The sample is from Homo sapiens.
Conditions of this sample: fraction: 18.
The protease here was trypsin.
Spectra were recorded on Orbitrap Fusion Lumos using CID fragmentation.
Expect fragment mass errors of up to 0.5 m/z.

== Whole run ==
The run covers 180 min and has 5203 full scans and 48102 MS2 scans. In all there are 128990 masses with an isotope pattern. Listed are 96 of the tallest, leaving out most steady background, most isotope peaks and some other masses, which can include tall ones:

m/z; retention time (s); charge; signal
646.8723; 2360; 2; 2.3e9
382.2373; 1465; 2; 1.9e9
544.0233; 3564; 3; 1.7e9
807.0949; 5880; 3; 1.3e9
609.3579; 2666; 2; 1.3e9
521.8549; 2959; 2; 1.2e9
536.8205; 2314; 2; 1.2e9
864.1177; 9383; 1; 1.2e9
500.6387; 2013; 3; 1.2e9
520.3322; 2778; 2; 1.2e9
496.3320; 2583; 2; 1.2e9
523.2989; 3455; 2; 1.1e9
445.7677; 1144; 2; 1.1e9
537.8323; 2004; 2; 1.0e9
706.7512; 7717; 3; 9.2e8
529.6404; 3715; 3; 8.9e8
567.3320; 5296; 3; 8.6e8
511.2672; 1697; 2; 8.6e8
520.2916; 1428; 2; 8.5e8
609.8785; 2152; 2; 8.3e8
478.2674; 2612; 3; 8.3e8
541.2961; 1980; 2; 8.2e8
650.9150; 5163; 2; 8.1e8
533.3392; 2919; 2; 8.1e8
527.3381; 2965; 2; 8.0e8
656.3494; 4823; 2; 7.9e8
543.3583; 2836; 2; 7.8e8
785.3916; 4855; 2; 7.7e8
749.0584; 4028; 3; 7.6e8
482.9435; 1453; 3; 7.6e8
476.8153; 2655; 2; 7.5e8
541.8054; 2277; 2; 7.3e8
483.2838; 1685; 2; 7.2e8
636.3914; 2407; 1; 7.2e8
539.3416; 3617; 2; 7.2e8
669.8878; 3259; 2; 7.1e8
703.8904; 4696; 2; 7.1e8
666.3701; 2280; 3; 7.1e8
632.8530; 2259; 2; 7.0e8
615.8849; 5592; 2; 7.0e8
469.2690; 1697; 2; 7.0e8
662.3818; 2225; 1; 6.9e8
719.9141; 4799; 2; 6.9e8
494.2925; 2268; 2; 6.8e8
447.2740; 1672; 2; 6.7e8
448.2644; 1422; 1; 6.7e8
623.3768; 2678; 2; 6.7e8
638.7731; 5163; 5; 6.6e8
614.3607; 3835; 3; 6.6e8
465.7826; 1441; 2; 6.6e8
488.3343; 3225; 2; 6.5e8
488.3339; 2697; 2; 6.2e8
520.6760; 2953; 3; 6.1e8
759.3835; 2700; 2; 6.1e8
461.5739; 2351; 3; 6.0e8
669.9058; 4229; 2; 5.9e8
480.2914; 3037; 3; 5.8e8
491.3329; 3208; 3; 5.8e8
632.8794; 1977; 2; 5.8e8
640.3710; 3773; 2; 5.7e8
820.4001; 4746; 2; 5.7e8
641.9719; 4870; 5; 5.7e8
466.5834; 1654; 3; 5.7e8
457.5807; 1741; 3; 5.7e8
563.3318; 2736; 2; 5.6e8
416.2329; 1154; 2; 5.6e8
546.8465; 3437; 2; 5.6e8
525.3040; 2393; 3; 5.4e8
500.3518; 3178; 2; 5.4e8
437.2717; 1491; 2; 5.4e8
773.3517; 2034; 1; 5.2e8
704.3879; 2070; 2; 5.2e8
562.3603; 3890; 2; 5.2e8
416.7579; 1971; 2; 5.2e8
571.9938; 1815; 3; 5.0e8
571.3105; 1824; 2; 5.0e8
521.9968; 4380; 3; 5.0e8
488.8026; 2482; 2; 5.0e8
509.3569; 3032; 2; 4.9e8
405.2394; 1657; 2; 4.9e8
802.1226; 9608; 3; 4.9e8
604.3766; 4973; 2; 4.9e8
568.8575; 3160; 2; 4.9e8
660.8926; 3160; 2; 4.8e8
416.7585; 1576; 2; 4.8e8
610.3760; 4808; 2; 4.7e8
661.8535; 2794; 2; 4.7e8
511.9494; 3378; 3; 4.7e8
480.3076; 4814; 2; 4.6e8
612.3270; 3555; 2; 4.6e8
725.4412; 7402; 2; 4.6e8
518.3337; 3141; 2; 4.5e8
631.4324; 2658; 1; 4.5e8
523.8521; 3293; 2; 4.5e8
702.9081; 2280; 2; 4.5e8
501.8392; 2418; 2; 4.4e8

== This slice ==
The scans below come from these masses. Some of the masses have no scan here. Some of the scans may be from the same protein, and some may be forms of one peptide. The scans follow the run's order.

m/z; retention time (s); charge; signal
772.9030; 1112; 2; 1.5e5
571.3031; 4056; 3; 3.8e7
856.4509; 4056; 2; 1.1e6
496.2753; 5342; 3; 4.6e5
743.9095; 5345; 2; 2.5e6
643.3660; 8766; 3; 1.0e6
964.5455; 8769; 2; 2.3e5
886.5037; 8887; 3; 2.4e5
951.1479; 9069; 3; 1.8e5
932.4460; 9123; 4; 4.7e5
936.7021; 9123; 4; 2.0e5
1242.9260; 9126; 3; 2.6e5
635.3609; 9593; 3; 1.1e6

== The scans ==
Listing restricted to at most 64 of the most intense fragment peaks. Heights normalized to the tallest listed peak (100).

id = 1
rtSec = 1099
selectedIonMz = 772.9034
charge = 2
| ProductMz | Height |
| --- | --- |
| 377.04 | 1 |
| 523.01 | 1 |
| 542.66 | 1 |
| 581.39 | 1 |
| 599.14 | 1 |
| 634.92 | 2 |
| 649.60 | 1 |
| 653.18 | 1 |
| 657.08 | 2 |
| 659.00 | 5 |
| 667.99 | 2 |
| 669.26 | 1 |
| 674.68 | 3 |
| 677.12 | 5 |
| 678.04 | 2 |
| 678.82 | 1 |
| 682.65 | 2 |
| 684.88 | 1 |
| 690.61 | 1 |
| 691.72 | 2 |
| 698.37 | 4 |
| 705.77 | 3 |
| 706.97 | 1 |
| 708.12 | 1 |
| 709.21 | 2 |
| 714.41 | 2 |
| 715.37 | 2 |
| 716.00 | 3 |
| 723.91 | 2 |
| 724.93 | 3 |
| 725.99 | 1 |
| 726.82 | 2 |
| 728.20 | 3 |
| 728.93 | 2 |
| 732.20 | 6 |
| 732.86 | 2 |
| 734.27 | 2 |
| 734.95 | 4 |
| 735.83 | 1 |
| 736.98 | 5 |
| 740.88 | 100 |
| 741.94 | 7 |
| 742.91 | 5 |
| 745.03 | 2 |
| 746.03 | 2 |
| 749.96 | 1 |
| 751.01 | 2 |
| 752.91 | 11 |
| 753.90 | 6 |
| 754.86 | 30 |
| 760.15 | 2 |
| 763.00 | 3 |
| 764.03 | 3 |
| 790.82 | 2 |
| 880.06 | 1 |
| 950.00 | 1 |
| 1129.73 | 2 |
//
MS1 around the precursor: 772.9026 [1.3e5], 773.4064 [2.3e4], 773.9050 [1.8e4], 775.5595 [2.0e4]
Peptide call: [TMT6plex]-M[Oxidation]SVNSGSSSSK[TMT6plex]
Probability correct: 0.90
Competing matches: -
Identified fragments: 764.03: prec-18^2+

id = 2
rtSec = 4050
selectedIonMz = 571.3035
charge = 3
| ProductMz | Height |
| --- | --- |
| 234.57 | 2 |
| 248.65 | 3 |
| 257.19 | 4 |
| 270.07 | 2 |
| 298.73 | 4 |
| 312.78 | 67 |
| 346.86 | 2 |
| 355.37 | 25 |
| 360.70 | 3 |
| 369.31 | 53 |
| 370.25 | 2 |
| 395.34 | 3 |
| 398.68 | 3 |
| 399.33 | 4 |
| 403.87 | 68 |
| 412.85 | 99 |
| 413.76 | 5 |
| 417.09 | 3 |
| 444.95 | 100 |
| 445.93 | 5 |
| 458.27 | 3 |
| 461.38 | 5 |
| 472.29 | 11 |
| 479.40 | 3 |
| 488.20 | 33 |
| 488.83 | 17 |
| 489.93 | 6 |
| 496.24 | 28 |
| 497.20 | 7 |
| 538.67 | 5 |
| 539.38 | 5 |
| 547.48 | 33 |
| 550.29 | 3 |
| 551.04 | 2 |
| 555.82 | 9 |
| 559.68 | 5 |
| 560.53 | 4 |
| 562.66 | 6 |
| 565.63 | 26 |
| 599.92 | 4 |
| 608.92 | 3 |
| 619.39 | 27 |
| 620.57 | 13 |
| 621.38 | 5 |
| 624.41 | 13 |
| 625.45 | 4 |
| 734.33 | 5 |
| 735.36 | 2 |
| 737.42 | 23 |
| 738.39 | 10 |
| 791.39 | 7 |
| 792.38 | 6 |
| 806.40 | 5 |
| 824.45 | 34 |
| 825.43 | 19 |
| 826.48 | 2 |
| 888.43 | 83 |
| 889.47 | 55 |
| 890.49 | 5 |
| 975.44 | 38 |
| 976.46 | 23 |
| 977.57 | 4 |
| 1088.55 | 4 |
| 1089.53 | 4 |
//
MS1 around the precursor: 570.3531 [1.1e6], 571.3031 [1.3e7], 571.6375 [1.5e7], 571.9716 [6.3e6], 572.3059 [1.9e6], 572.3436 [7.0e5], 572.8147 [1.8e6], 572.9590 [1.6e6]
Peptide call: [TMT6plex]-EHQISPGDFPSLR
Probability correct: 0.99
Competing matches: -
Identified fragments: 248.65: b2^2+, 312.78: b3^2+, 369.31: b4^2+, 412.85: b5^2+, 444.95: y8^2+, 461.38: b6^2+, 472.29: y4, 488.20: y9^2+, 496.24: b2, 497.20: b2 iso1, 547.48: b8^2+, 565.63: prec-18^3+, 608.92: y11^2+, 619.39: y5, 620.57: y5 iso1, 624.41: b3, 625.45: b3 iso1, 734.33: y6, 735.36: y6 iso1, 737.42: b4, 738.39: b4 iso1, 791.39: y7, 806.40: b5-18, 824.45: b5, 825.43: b5 iso1, 888.43: y8, 889.47: y8 iso1, 975.44: y9, 976.46: y9 iso1, 1088.55: y10, 1089.53: y10 iso1

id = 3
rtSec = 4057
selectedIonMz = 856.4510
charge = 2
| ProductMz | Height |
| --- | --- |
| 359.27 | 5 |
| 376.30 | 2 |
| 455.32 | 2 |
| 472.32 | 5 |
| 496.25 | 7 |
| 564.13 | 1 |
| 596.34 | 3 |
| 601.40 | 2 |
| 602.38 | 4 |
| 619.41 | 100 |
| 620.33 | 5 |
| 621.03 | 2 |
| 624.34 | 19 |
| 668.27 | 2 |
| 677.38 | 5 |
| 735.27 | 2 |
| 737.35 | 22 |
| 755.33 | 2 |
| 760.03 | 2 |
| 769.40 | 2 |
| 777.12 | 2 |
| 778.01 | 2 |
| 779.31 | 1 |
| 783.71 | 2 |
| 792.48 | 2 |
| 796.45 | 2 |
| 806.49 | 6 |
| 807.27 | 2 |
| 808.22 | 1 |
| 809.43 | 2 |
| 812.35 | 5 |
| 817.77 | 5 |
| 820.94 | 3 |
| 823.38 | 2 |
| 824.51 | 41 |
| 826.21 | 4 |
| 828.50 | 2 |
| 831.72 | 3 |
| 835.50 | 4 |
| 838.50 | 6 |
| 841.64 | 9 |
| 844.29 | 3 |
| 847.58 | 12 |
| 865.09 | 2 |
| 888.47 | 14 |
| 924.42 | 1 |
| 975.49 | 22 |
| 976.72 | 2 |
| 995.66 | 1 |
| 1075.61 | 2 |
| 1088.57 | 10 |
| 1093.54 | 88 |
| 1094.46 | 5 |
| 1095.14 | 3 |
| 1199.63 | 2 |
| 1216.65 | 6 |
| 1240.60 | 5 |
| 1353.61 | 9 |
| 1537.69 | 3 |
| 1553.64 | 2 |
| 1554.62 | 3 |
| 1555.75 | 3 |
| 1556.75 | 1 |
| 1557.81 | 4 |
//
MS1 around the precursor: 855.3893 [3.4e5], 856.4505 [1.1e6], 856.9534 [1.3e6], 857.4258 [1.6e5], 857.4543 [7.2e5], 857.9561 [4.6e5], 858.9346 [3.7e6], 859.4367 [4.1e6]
The same neutral mass as scan 2, in a different charge state and at about the same time. Recurring here: scan 2's b3, b4, b5, y4, y5, y8, y9 and y10.
Peptide call: [TMT6plex]-EHQISPGDFPSLR
Probability correct: 0.99
Competing matches: -
Identified fragments: 359.27: b1, 455.32: y4-17, 472.32: y4, 496.25: b2, 596.34: a3, 602.38: y5-17, 619.41: y5, 620.33: y5 iso1, 624.34: b3, 677.38: y12^2+, 737.35: b4, 806.49: b5-18, 824.51: b5, 847.58: prec-18^2+, 888.47: y8, 975.49: y9, 1088.57: y10, 1093.54: b8, 1094.46: b8 iso1, 1216.65: y11, 1240.60: b9, 1353.61: y12, 1537.69: b12

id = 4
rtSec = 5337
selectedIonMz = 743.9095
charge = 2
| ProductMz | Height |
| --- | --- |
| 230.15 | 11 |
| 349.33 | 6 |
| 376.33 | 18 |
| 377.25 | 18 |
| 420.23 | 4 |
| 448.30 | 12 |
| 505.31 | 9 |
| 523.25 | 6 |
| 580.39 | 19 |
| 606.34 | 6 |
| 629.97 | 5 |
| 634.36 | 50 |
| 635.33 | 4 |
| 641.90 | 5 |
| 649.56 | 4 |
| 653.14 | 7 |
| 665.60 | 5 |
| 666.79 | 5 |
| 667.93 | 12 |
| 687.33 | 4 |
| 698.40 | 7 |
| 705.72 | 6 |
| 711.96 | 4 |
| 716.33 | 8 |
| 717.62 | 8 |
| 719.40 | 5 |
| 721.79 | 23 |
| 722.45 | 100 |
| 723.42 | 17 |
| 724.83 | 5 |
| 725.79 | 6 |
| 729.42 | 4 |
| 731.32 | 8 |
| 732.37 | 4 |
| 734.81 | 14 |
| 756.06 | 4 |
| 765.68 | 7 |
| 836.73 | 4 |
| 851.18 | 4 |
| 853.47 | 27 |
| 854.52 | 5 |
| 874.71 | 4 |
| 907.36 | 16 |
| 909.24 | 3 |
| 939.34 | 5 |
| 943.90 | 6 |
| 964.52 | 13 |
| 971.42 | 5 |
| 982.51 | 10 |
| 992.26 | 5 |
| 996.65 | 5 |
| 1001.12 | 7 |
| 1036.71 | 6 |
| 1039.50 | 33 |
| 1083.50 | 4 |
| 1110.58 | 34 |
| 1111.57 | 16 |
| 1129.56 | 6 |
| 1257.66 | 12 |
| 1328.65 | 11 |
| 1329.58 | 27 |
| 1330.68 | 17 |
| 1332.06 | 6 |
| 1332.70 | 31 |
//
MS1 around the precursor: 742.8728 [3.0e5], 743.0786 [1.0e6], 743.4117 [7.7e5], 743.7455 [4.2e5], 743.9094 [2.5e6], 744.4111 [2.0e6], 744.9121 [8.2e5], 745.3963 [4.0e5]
Peptide call: [TMT6plex]-FAGEIC[Carbamidomethyl]GFK[TMT6plex]
Probability correct: 0.99
Competing matches: -
Identified fragments: 349.33: a1, 376.33: y1, 377.25: b1, 420.23: a2, 448.30: b2, 505.31: b3, 523.25: y2, 580.39: y3, 606.34: a4, 634.36: b4, 635.33: b4 iso1, 719.40: a5, 729.42: b5-18, 734.81: prec-18^2+, 853.47: y5, 854.52: y5 iso1, 907.36: b6, 964.52: b7, 982.51: y6, 1039.50: y7, 1110.58: y8, 1111.57: b8

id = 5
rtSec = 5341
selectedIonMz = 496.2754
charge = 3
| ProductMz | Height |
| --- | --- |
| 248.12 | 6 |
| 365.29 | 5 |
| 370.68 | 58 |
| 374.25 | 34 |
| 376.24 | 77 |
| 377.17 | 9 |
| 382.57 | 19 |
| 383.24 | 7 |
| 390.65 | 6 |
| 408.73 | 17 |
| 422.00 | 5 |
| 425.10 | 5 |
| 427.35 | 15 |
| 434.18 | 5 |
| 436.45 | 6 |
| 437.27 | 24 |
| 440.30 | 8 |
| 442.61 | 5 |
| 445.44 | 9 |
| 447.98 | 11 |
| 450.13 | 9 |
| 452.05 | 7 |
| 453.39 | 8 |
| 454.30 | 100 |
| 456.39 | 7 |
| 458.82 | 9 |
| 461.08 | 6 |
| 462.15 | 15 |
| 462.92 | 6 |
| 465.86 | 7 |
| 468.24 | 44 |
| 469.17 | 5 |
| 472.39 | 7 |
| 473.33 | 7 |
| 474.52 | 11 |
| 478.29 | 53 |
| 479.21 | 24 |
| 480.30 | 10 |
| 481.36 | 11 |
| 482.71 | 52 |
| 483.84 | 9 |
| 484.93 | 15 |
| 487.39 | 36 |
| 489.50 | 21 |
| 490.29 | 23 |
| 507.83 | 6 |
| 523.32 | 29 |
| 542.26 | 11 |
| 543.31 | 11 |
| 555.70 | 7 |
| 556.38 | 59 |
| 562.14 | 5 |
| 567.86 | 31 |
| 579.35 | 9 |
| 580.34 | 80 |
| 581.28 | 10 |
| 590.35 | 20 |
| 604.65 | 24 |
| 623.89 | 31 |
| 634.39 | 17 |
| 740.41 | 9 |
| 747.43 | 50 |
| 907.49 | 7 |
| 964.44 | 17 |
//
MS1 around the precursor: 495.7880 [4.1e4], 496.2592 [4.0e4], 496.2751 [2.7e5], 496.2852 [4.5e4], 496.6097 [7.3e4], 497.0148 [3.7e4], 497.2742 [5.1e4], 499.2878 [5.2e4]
Same neutral mass as scan 4, at another charge and at about the same time. The peaks in common include scan 4's b4, b6, b7, y1, y2 and y3.
Peptide call: [TMT6plex]-FAGEIC[Carbamidomethyl]GFK[TMT6plex]
Probability correct: 0.99
Competing matches: -
Identified fragments: 365.29: b5-18^2+, 370.68: y4^2+, 374.25: b5^2+, 376.24: y1, 427.35: y5^2+, 445.44: b6-18^2+, 454.30: b6^2+, 482.71: b7^2+, 490.29: prec-18^3+, 523.32: y2, 555.70: y8^2+, 556.38: b8^2+, 580.34: y3, 581.28: y3 iso1, 634.39: b4, 740.41: y4, 747.43: b5, 907.49: b6, 964.44: b7

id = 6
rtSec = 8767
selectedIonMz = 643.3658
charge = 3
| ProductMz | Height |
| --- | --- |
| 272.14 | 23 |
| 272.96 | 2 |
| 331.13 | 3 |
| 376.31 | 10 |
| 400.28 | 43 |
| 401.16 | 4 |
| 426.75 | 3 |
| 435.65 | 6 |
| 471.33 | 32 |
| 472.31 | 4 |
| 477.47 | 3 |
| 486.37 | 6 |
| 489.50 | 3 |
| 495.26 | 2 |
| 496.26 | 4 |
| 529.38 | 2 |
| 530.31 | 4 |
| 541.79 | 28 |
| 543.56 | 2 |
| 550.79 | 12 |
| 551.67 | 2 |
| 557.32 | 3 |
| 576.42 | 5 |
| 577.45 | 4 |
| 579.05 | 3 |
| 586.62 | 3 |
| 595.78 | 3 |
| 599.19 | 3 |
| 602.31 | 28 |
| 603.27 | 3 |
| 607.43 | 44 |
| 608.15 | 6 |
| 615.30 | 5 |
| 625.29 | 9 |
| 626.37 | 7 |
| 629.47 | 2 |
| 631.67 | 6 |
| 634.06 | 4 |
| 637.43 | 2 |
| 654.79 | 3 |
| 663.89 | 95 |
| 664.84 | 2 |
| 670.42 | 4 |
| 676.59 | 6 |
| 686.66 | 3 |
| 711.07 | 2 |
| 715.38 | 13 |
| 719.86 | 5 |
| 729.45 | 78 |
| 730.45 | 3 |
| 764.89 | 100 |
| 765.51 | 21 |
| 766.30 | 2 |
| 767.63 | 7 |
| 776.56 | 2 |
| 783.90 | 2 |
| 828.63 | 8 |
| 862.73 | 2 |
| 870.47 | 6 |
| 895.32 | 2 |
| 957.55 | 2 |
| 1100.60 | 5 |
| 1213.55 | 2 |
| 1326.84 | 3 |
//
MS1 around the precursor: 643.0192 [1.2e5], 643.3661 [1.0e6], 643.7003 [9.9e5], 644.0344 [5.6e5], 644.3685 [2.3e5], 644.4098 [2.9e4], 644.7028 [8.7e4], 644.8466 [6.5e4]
Peptide call: [TMT6plex]-QALQSLTELLMAQPR
Probability correct: 0.99
Competing matches: -
Identified fragments: 272.14: y2, 400.28: y3, 401.16: y3 iso1, 471.33: y4, 472.31: y4 iso1, 486.37: b7^2+, 541.79: b8-18^2+, 550.79: b8^2+, 602.31: y5, 603.27: y5 iso1, 607.43: b9^2+, 663.89: b10^2+, 670.42: b4, 715.38: y6, 729.45: b11^2+, 764.89: b12^2+, 828.63: y7 or b13^2+, 870.47: b6, 957.55: y8, 1100.60: b8, 1326.84: b10

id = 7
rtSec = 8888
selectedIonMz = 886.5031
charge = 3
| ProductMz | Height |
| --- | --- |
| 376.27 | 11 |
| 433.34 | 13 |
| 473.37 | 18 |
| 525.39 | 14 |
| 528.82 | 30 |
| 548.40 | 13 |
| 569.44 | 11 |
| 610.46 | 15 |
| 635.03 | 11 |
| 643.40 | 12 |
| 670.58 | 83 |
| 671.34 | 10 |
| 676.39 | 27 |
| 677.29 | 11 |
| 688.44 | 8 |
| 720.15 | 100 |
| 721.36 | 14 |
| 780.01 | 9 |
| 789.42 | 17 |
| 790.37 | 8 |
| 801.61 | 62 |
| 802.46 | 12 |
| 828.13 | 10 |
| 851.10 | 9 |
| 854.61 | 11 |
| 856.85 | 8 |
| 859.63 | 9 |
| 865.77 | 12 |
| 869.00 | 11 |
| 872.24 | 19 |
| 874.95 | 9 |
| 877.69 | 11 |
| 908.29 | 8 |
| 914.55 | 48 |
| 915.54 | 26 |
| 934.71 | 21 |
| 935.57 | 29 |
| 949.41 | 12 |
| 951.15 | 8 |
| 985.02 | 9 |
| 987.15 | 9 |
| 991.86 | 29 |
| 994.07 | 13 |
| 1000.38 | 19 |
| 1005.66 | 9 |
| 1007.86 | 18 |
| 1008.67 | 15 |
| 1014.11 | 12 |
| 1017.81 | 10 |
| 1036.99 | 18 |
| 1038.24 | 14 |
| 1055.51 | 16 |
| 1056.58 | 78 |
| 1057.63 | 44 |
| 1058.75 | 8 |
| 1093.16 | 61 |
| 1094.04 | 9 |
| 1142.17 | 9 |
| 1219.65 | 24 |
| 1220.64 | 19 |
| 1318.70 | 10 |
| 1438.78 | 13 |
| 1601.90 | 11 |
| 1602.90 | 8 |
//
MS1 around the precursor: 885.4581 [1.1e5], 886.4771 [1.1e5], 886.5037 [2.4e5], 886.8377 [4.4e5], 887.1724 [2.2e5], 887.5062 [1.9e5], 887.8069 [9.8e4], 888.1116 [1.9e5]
Peptide call: [TMT6plex]-EPPFTLPSGLAVYPAVLQDGK[TMT6plex]
Probability correct: 0.99
Competing matches: -
Identified fragments: 376.27: y1, 433.34: y2, 525.39: a3, 528.82: y8^2+, 548.40: y3, 610.46: y9^2+, 635.03: b10^2+, 670.58: b11^2+, 676.39: y4, 677.29: y4 iso1, 720.15: b12^2+, 789.42: y5, 790.37: y5 iso1, 801.61: b13^2+, 914.55: b6, 915.54: b6 iso1, 991.86: b17^2+, 1055.51: b18^2+, 1056.58: y8, 1057.63: y8 iso1, 1219.65: y9, 1220.64: y9 iso1, 1318.70: y10, 1438.78: b12, 1601.90: b13, 1602.90: b13 iso1

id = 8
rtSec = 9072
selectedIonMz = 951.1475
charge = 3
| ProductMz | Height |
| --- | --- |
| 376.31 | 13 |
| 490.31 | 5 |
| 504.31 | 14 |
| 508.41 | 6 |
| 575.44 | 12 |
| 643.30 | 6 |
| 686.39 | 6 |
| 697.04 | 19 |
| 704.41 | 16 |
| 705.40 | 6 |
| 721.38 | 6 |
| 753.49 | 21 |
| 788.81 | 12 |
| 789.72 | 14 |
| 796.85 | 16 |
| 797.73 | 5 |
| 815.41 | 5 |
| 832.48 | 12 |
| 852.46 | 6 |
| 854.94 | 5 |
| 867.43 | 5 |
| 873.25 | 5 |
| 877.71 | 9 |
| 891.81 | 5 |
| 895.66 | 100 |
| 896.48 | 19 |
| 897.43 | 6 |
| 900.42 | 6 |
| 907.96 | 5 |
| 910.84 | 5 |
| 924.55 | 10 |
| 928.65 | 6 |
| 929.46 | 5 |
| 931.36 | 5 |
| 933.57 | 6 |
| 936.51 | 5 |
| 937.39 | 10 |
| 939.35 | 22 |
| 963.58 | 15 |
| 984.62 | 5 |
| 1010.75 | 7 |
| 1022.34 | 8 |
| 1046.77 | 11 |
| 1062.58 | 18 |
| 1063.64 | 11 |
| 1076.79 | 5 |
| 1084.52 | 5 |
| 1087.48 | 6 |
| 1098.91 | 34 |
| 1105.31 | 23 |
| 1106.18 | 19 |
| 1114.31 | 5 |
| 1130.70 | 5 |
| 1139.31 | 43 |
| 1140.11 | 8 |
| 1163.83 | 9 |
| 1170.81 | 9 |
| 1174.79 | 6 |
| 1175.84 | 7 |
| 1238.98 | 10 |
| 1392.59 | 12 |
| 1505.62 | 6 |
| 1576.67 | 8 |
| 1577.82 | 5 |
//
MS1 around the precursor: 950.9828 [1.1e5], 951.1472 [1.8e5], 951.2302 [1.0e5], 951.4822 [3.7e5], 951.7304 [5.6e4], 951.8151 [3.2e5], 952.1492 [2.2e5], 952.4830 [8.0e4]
Peptide call: [TMT6plex]-DLLMEEDDMALANVVMQEAQK[TMT6plex]
Probability correct: 0.99
Competing matches: -
Identified fragments: 376.31: y1, 504.31: y2, 575.44: y3, 686.39: y4-18, 697.04: b10^2+, 704.41: y4, 705.40: y4 iso1, 721.38: y11-18^2+, 753.49: b11^2+, 788.81: b12^2+, 815.41: y5-17, 832.48: y5, 895.66: b14^2+, 963.58: y6, 1062.58: y7, 1063.64: y7 iso1, 1139.31: b18^2+, 1174.79: b19^2+, 1238.98: b20^2+, 1392.59: b10, 1505.62: b11, 1576.67: b12, 1577.82: b12 iso1

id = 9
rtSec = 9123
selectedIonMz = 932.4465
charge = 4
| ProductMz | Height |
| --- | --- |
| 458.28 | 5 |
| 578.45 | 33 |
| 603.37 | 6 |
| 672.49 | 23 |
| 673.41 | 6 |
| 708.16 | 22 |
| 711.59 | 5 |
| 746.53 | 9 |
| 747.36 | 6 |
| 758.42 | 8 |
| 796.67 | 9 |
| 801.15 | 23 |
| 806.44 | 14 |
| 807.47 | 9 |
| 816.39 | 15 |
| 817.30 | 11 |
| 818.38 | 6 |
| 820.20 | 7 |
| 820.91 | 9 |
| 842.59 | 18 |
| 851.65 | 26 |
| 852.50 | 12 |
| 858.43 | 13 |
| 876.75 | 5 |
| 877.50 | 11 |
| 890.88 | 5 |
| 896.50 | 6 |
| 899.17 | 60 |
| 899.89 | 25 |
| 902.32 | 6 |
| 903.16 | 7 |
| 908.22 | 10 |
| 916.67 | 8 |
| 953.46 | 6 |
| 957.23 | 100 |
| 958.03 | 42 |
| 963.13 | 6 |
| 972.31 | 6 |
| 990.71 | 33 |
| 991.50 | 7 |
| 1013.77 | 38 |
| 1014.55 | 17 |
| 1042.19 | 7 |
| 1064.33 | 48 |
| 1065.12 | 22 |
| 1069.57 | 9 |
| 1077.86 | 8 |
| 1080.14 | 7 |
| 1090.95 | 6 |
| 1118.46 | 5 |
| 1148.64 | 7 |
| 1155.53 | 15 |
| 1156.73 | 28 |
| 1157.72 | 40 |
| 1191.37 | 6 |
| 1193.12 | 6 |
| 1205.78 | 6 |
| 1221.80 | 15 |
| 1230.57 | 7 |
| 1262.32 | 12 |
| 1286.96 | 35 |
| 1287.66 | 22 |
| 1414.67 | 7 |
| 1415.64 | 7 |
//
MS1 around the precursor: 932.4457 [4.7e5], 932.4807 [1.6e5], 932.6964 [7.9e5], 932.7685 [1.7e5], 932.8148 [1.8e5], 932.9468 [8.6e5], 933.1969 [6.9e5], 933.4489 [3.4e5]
Peptide call: [TMT6plex]-DFNSIFSDMGAWTLPSHPPELPGPESETPGER
Probability correct: 0.90
Competing matches: -
Identified fragments: 458.28: y4, 578.45: a3 or y11^2+, 672.49: b10^2+, 758.42: y7-17, 796.67: y15^2+, 801.15: b12^2+, 806.44: b5, 807.47: b5 iso1, 858.43: y24^3+, 908.22: b14^2+ or y17^2+, 953.46: b6, 957.23: y18^2+, 1013.77: y19^2+, 1064.33: y20^2+, 1155.53: y11 or b8, 1286.96: y24^2+ or b21^2+, 1414.67: b11, 1415.64: b11 iso1

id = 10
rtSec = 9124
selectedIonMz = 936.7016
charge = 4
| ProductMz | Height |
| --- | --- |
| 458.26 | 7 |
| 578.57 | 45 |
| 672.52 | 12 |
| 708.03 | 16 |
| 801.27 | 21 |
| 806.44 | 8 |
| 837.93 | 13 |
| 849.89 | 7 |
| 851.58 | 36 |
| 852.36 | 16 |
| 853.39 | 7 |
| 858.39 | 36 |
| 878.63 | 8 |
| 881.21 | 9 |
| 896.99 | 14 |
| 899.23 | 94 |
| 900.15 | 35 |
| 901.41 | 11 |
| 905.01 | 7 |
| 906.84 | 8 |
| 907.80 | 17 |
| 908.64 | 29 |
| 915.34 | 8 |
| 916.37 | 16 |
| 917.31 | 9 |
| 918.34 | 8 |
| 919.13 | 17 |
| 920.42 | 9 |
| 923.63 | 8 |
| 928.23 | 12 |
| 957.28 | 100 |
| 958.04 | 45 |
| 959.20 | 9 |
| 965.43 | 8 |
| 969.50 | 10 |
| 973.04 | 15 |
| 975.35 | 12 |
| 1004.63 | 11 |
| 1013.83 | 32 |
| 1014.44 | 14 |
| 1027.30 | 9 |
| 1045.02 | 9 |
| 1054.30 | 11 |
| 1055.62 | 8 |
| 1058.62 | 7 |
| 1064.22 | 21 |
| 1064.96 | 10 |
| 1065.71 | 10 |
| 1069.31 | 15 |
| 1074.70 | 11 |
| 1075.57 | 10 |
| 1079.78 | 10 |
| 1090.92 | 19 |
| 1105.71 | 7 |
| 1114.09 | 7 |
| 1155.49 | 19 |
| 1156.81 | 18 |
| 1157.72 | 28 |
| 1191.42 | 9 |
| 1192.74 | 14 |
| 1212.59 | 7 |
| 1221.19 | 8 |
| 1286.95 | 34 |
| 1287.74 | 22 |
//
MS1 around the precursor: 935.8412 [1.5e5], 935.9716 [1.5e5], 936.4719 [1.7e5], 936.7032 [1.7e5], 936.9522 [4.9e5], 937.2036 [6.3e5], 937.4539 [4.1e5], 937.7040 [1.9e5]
Peptide call: [TMT6plex]-DFNSIFSDM[Oxidation]GAWTLPSHPPELPGPESETPGER via the M+1 peak
Probability correct: 0.40
Competing matches: [TMT6plex]-DFNSIFSDMGAWTLPSHPPELP[Oxidation]GPESETPGER via the M+1 peak 0.05
The peaks do not settle the modification site.
Identified fragments, assuming the first: 458.26: y4, 806.44: b5, 908.64: y17^2+, 957.28: y18^2+, 1013.83: y19^2+, 1058.62: y10, 1064.22: y20^2+, 1155.49: y11 or b8, 1192.74: y22^2+, 1221.19: y23^2+

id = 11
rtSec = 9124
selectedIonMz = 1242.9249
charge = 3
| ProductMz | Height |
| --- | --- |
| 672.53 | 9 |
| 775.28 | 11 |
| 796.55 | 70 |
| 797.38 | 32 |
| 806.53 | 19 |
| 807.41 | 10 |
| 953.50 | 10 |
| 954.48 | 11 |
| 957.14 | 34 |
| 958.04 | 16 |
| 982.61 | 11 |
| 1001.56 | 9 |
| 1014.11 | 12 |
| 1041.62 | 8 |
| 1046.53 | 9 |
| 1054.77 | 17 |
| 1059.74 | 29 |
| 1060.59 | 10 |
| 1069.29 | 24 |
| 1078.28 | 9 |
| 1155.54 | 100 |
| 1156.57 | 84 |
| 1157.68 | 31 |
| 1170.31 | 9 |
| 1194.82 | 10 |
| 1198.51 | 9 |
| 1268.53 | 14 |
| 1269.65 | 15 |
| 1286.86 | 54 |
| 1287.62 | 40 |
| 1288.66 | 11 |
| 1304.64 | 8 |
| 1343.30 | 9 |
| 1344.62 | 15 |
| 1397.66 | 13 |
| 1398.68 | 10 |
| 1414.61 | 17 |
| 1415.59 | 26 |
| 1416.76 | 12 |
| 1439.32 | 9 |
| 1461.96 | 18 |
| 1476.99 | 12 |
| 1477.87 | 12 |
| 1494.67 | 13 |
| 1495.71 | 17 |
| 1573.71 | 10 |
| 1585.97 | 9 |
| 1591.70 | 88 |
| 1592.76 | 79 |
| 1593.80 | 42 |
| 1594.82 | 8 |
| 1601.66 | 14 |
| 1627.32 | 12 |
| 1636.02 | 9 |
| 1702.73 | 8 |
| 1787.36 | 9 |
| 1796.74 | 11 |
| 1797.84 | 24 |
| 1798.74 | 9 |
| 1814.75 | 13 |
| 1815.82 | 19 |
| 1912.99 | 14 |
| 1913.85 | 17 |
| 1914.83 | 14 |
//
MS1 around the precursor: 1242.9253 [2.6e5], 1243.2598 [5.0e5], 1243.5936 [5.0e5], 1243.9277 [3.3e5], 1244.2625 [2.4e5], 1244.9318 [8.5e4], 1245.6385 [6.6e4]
Same neutral mass as scan 9, in a different charge state and at about the same time. The peaks in common include scan 9's b5, b6, b11, y15^2+ and y18^2+.
Peptide call: [TMT6plex]-DFNSIFSDMGAWTLPSHPPELPGPESETPGER
Probability correct: 0.90
Competing matches: -
Identified fragments: 775.28: y7, 796.55: y15^2+, 806.53: b5, 807.41: b5 iso1, 953.50: b6, 957.14: y18^2+, 1001.56: y9, 1155.54: y11 or b8, 1268.53: y12 or b9-18, 1269.65: b9-17, 1286.86: b21^2+ or y24^2+, 1344.62: y25^2+, 1397.66: y13, 1398.68: y13 iso1, 1414.61: b11, 1476.99: b25^2+, 1494.67: y14, 1573.71: y15-18, 1591.70: y15, 1592.76: y15 iso1, 1796.74: b14-18, 1797.84: b14-17 or y17-18, 1814.75: b14, 1815.82: y17, 1912.99: y18, 1913.85: y18 iso1

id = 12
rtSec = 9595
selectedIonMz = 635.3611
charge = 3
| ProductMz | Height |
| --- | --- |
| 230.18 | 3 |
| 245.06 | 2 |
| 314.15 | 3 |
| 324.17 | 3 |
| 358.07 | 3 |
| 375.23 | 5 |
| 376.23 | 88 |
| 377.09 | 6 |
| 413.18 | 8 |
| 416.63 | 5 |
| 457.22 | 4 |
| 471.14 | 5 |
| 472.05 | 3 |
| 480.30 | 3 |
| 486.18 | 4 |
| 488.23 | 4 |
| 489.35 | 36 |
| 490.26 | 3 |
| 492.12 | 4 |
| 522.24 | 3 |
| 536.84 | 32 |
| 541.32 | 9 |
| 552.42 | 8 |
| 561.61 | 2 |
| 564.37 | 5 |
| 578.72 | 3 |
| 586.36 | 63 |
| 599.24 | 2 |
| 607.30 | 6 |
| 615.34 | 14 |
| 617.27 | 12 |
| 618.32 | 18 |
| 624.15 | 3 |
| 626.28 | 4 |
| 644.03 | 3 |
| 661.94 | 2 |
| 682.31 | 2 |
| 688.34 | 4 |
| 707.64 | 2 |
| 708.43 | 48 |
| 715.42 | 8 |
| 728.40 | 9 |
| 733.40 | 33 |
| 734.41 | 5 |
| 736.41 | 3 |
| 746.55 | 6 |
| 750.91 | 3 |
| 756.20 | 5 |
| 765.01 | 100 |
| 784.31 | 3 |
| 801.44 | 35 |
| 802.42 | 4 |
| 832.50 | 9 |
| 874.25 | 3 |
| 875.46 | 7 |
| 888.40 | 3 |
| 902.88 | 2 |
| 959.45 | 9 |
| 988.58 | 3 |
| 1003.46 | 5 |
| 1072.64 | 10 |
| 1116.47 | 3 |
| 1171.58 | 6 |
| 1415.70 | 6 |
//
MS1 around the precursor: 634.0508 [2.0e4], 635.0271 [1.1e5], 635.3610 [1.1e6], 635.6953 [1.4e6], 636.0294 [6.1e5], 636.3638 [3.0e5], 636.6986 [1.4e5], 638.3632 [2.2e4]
Peptide call: NQAVQFISALVDELK[TMT6plex]
Probability correct: 0.99
Competing matches: -
Identified fragments: 314.15: b3, 376.23: y1, 377.09: y1 iso1, 413.18: b4, 480.30: b9^2+, 489.35: y2, 490.26: y2 iso1, 536.84: b10^2+, 541.32: b5, 552.42: y8^2+, 586.36: b11^2+, 618.32: y3, 644.03: b12^2+, 682.31: y10^2+, 688.34: b6, 708.43: b13^2+, 715.42: y4-18, 733.40: y4, 734.41: y4 iso1, 746.55: y11^2+, 765.01: b14^2+, 801.44: b7, 802.42: b7 iso1, 832.50: y5, 888.40: b8, 959.45: b9, 1072.64: b10, 1171.58: b11, 1415.70: b13

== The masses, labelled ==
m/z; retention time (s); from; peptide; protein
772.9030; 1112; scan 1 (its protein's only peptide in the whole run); [TMT6plex]-M[Oxidation]SVNSGSSSSK[TMT6plex]; STAG1 (rests on one peptide)
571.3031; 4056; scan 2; [TMT6plex]-EHQISPGDFPSLR; EHD1
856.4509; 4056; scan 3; [TMT6plex]-EHQISPGDFPSLR; EHD1
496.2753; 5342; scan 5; [TMT6plex]-FAGEIC[Carbamidomethyl]GFK[TMT6plex]; CLSTN1
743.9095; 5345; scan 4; [TMT6plex]-FAGEIC[Carbamidomethyl]GFK[TMT6plex]; CLSTN1
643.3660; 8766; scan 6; [TMT6plex]-QALQSLTELLMAQPR; NCAPD3
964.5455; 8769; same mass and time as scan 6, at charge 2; [TMT6plex]-QALQSLTELLMAQPR; NCAPD3
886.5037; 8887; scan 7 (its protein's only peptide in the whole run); [TMT6plex]-EPPFTLPSGLAVYPAVLQDGK[TMT6plex]; SCYL3 (rests on one peptide)
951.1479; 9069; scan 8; [TMT6plex]-DLLMEEDDMALANVVMQEAQK[TMT6plex]; NCAPD3
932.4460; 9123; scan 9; [TMT6plex]-DFNSIFSDMGAWTLPSHPPELPGPESETPGER; HAX1
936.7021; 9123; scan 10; [TMT6plex]-DFNSIFSDM[Oxidation]GAWTLPSHPPELPGPESETPGER via the M+1 peak (only a guess); HAX1, if the peptide is right
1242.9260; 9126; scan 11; [TMT6plex]-DFNSIFSDMGAWTLPSHPPELPGPESETPGER; HAX1
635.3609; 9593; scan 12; NQAVQFISALVDELK[TMT6plex]; NCAPD3

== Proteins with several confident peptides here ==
- Scans 6, 8 and 12: 3 peptides of Condensin-2 complex subunit D3 (NCAPD3, P42695). These scans cover residues 332-346, 598-612 and 1166-1186 of its 1498 residues.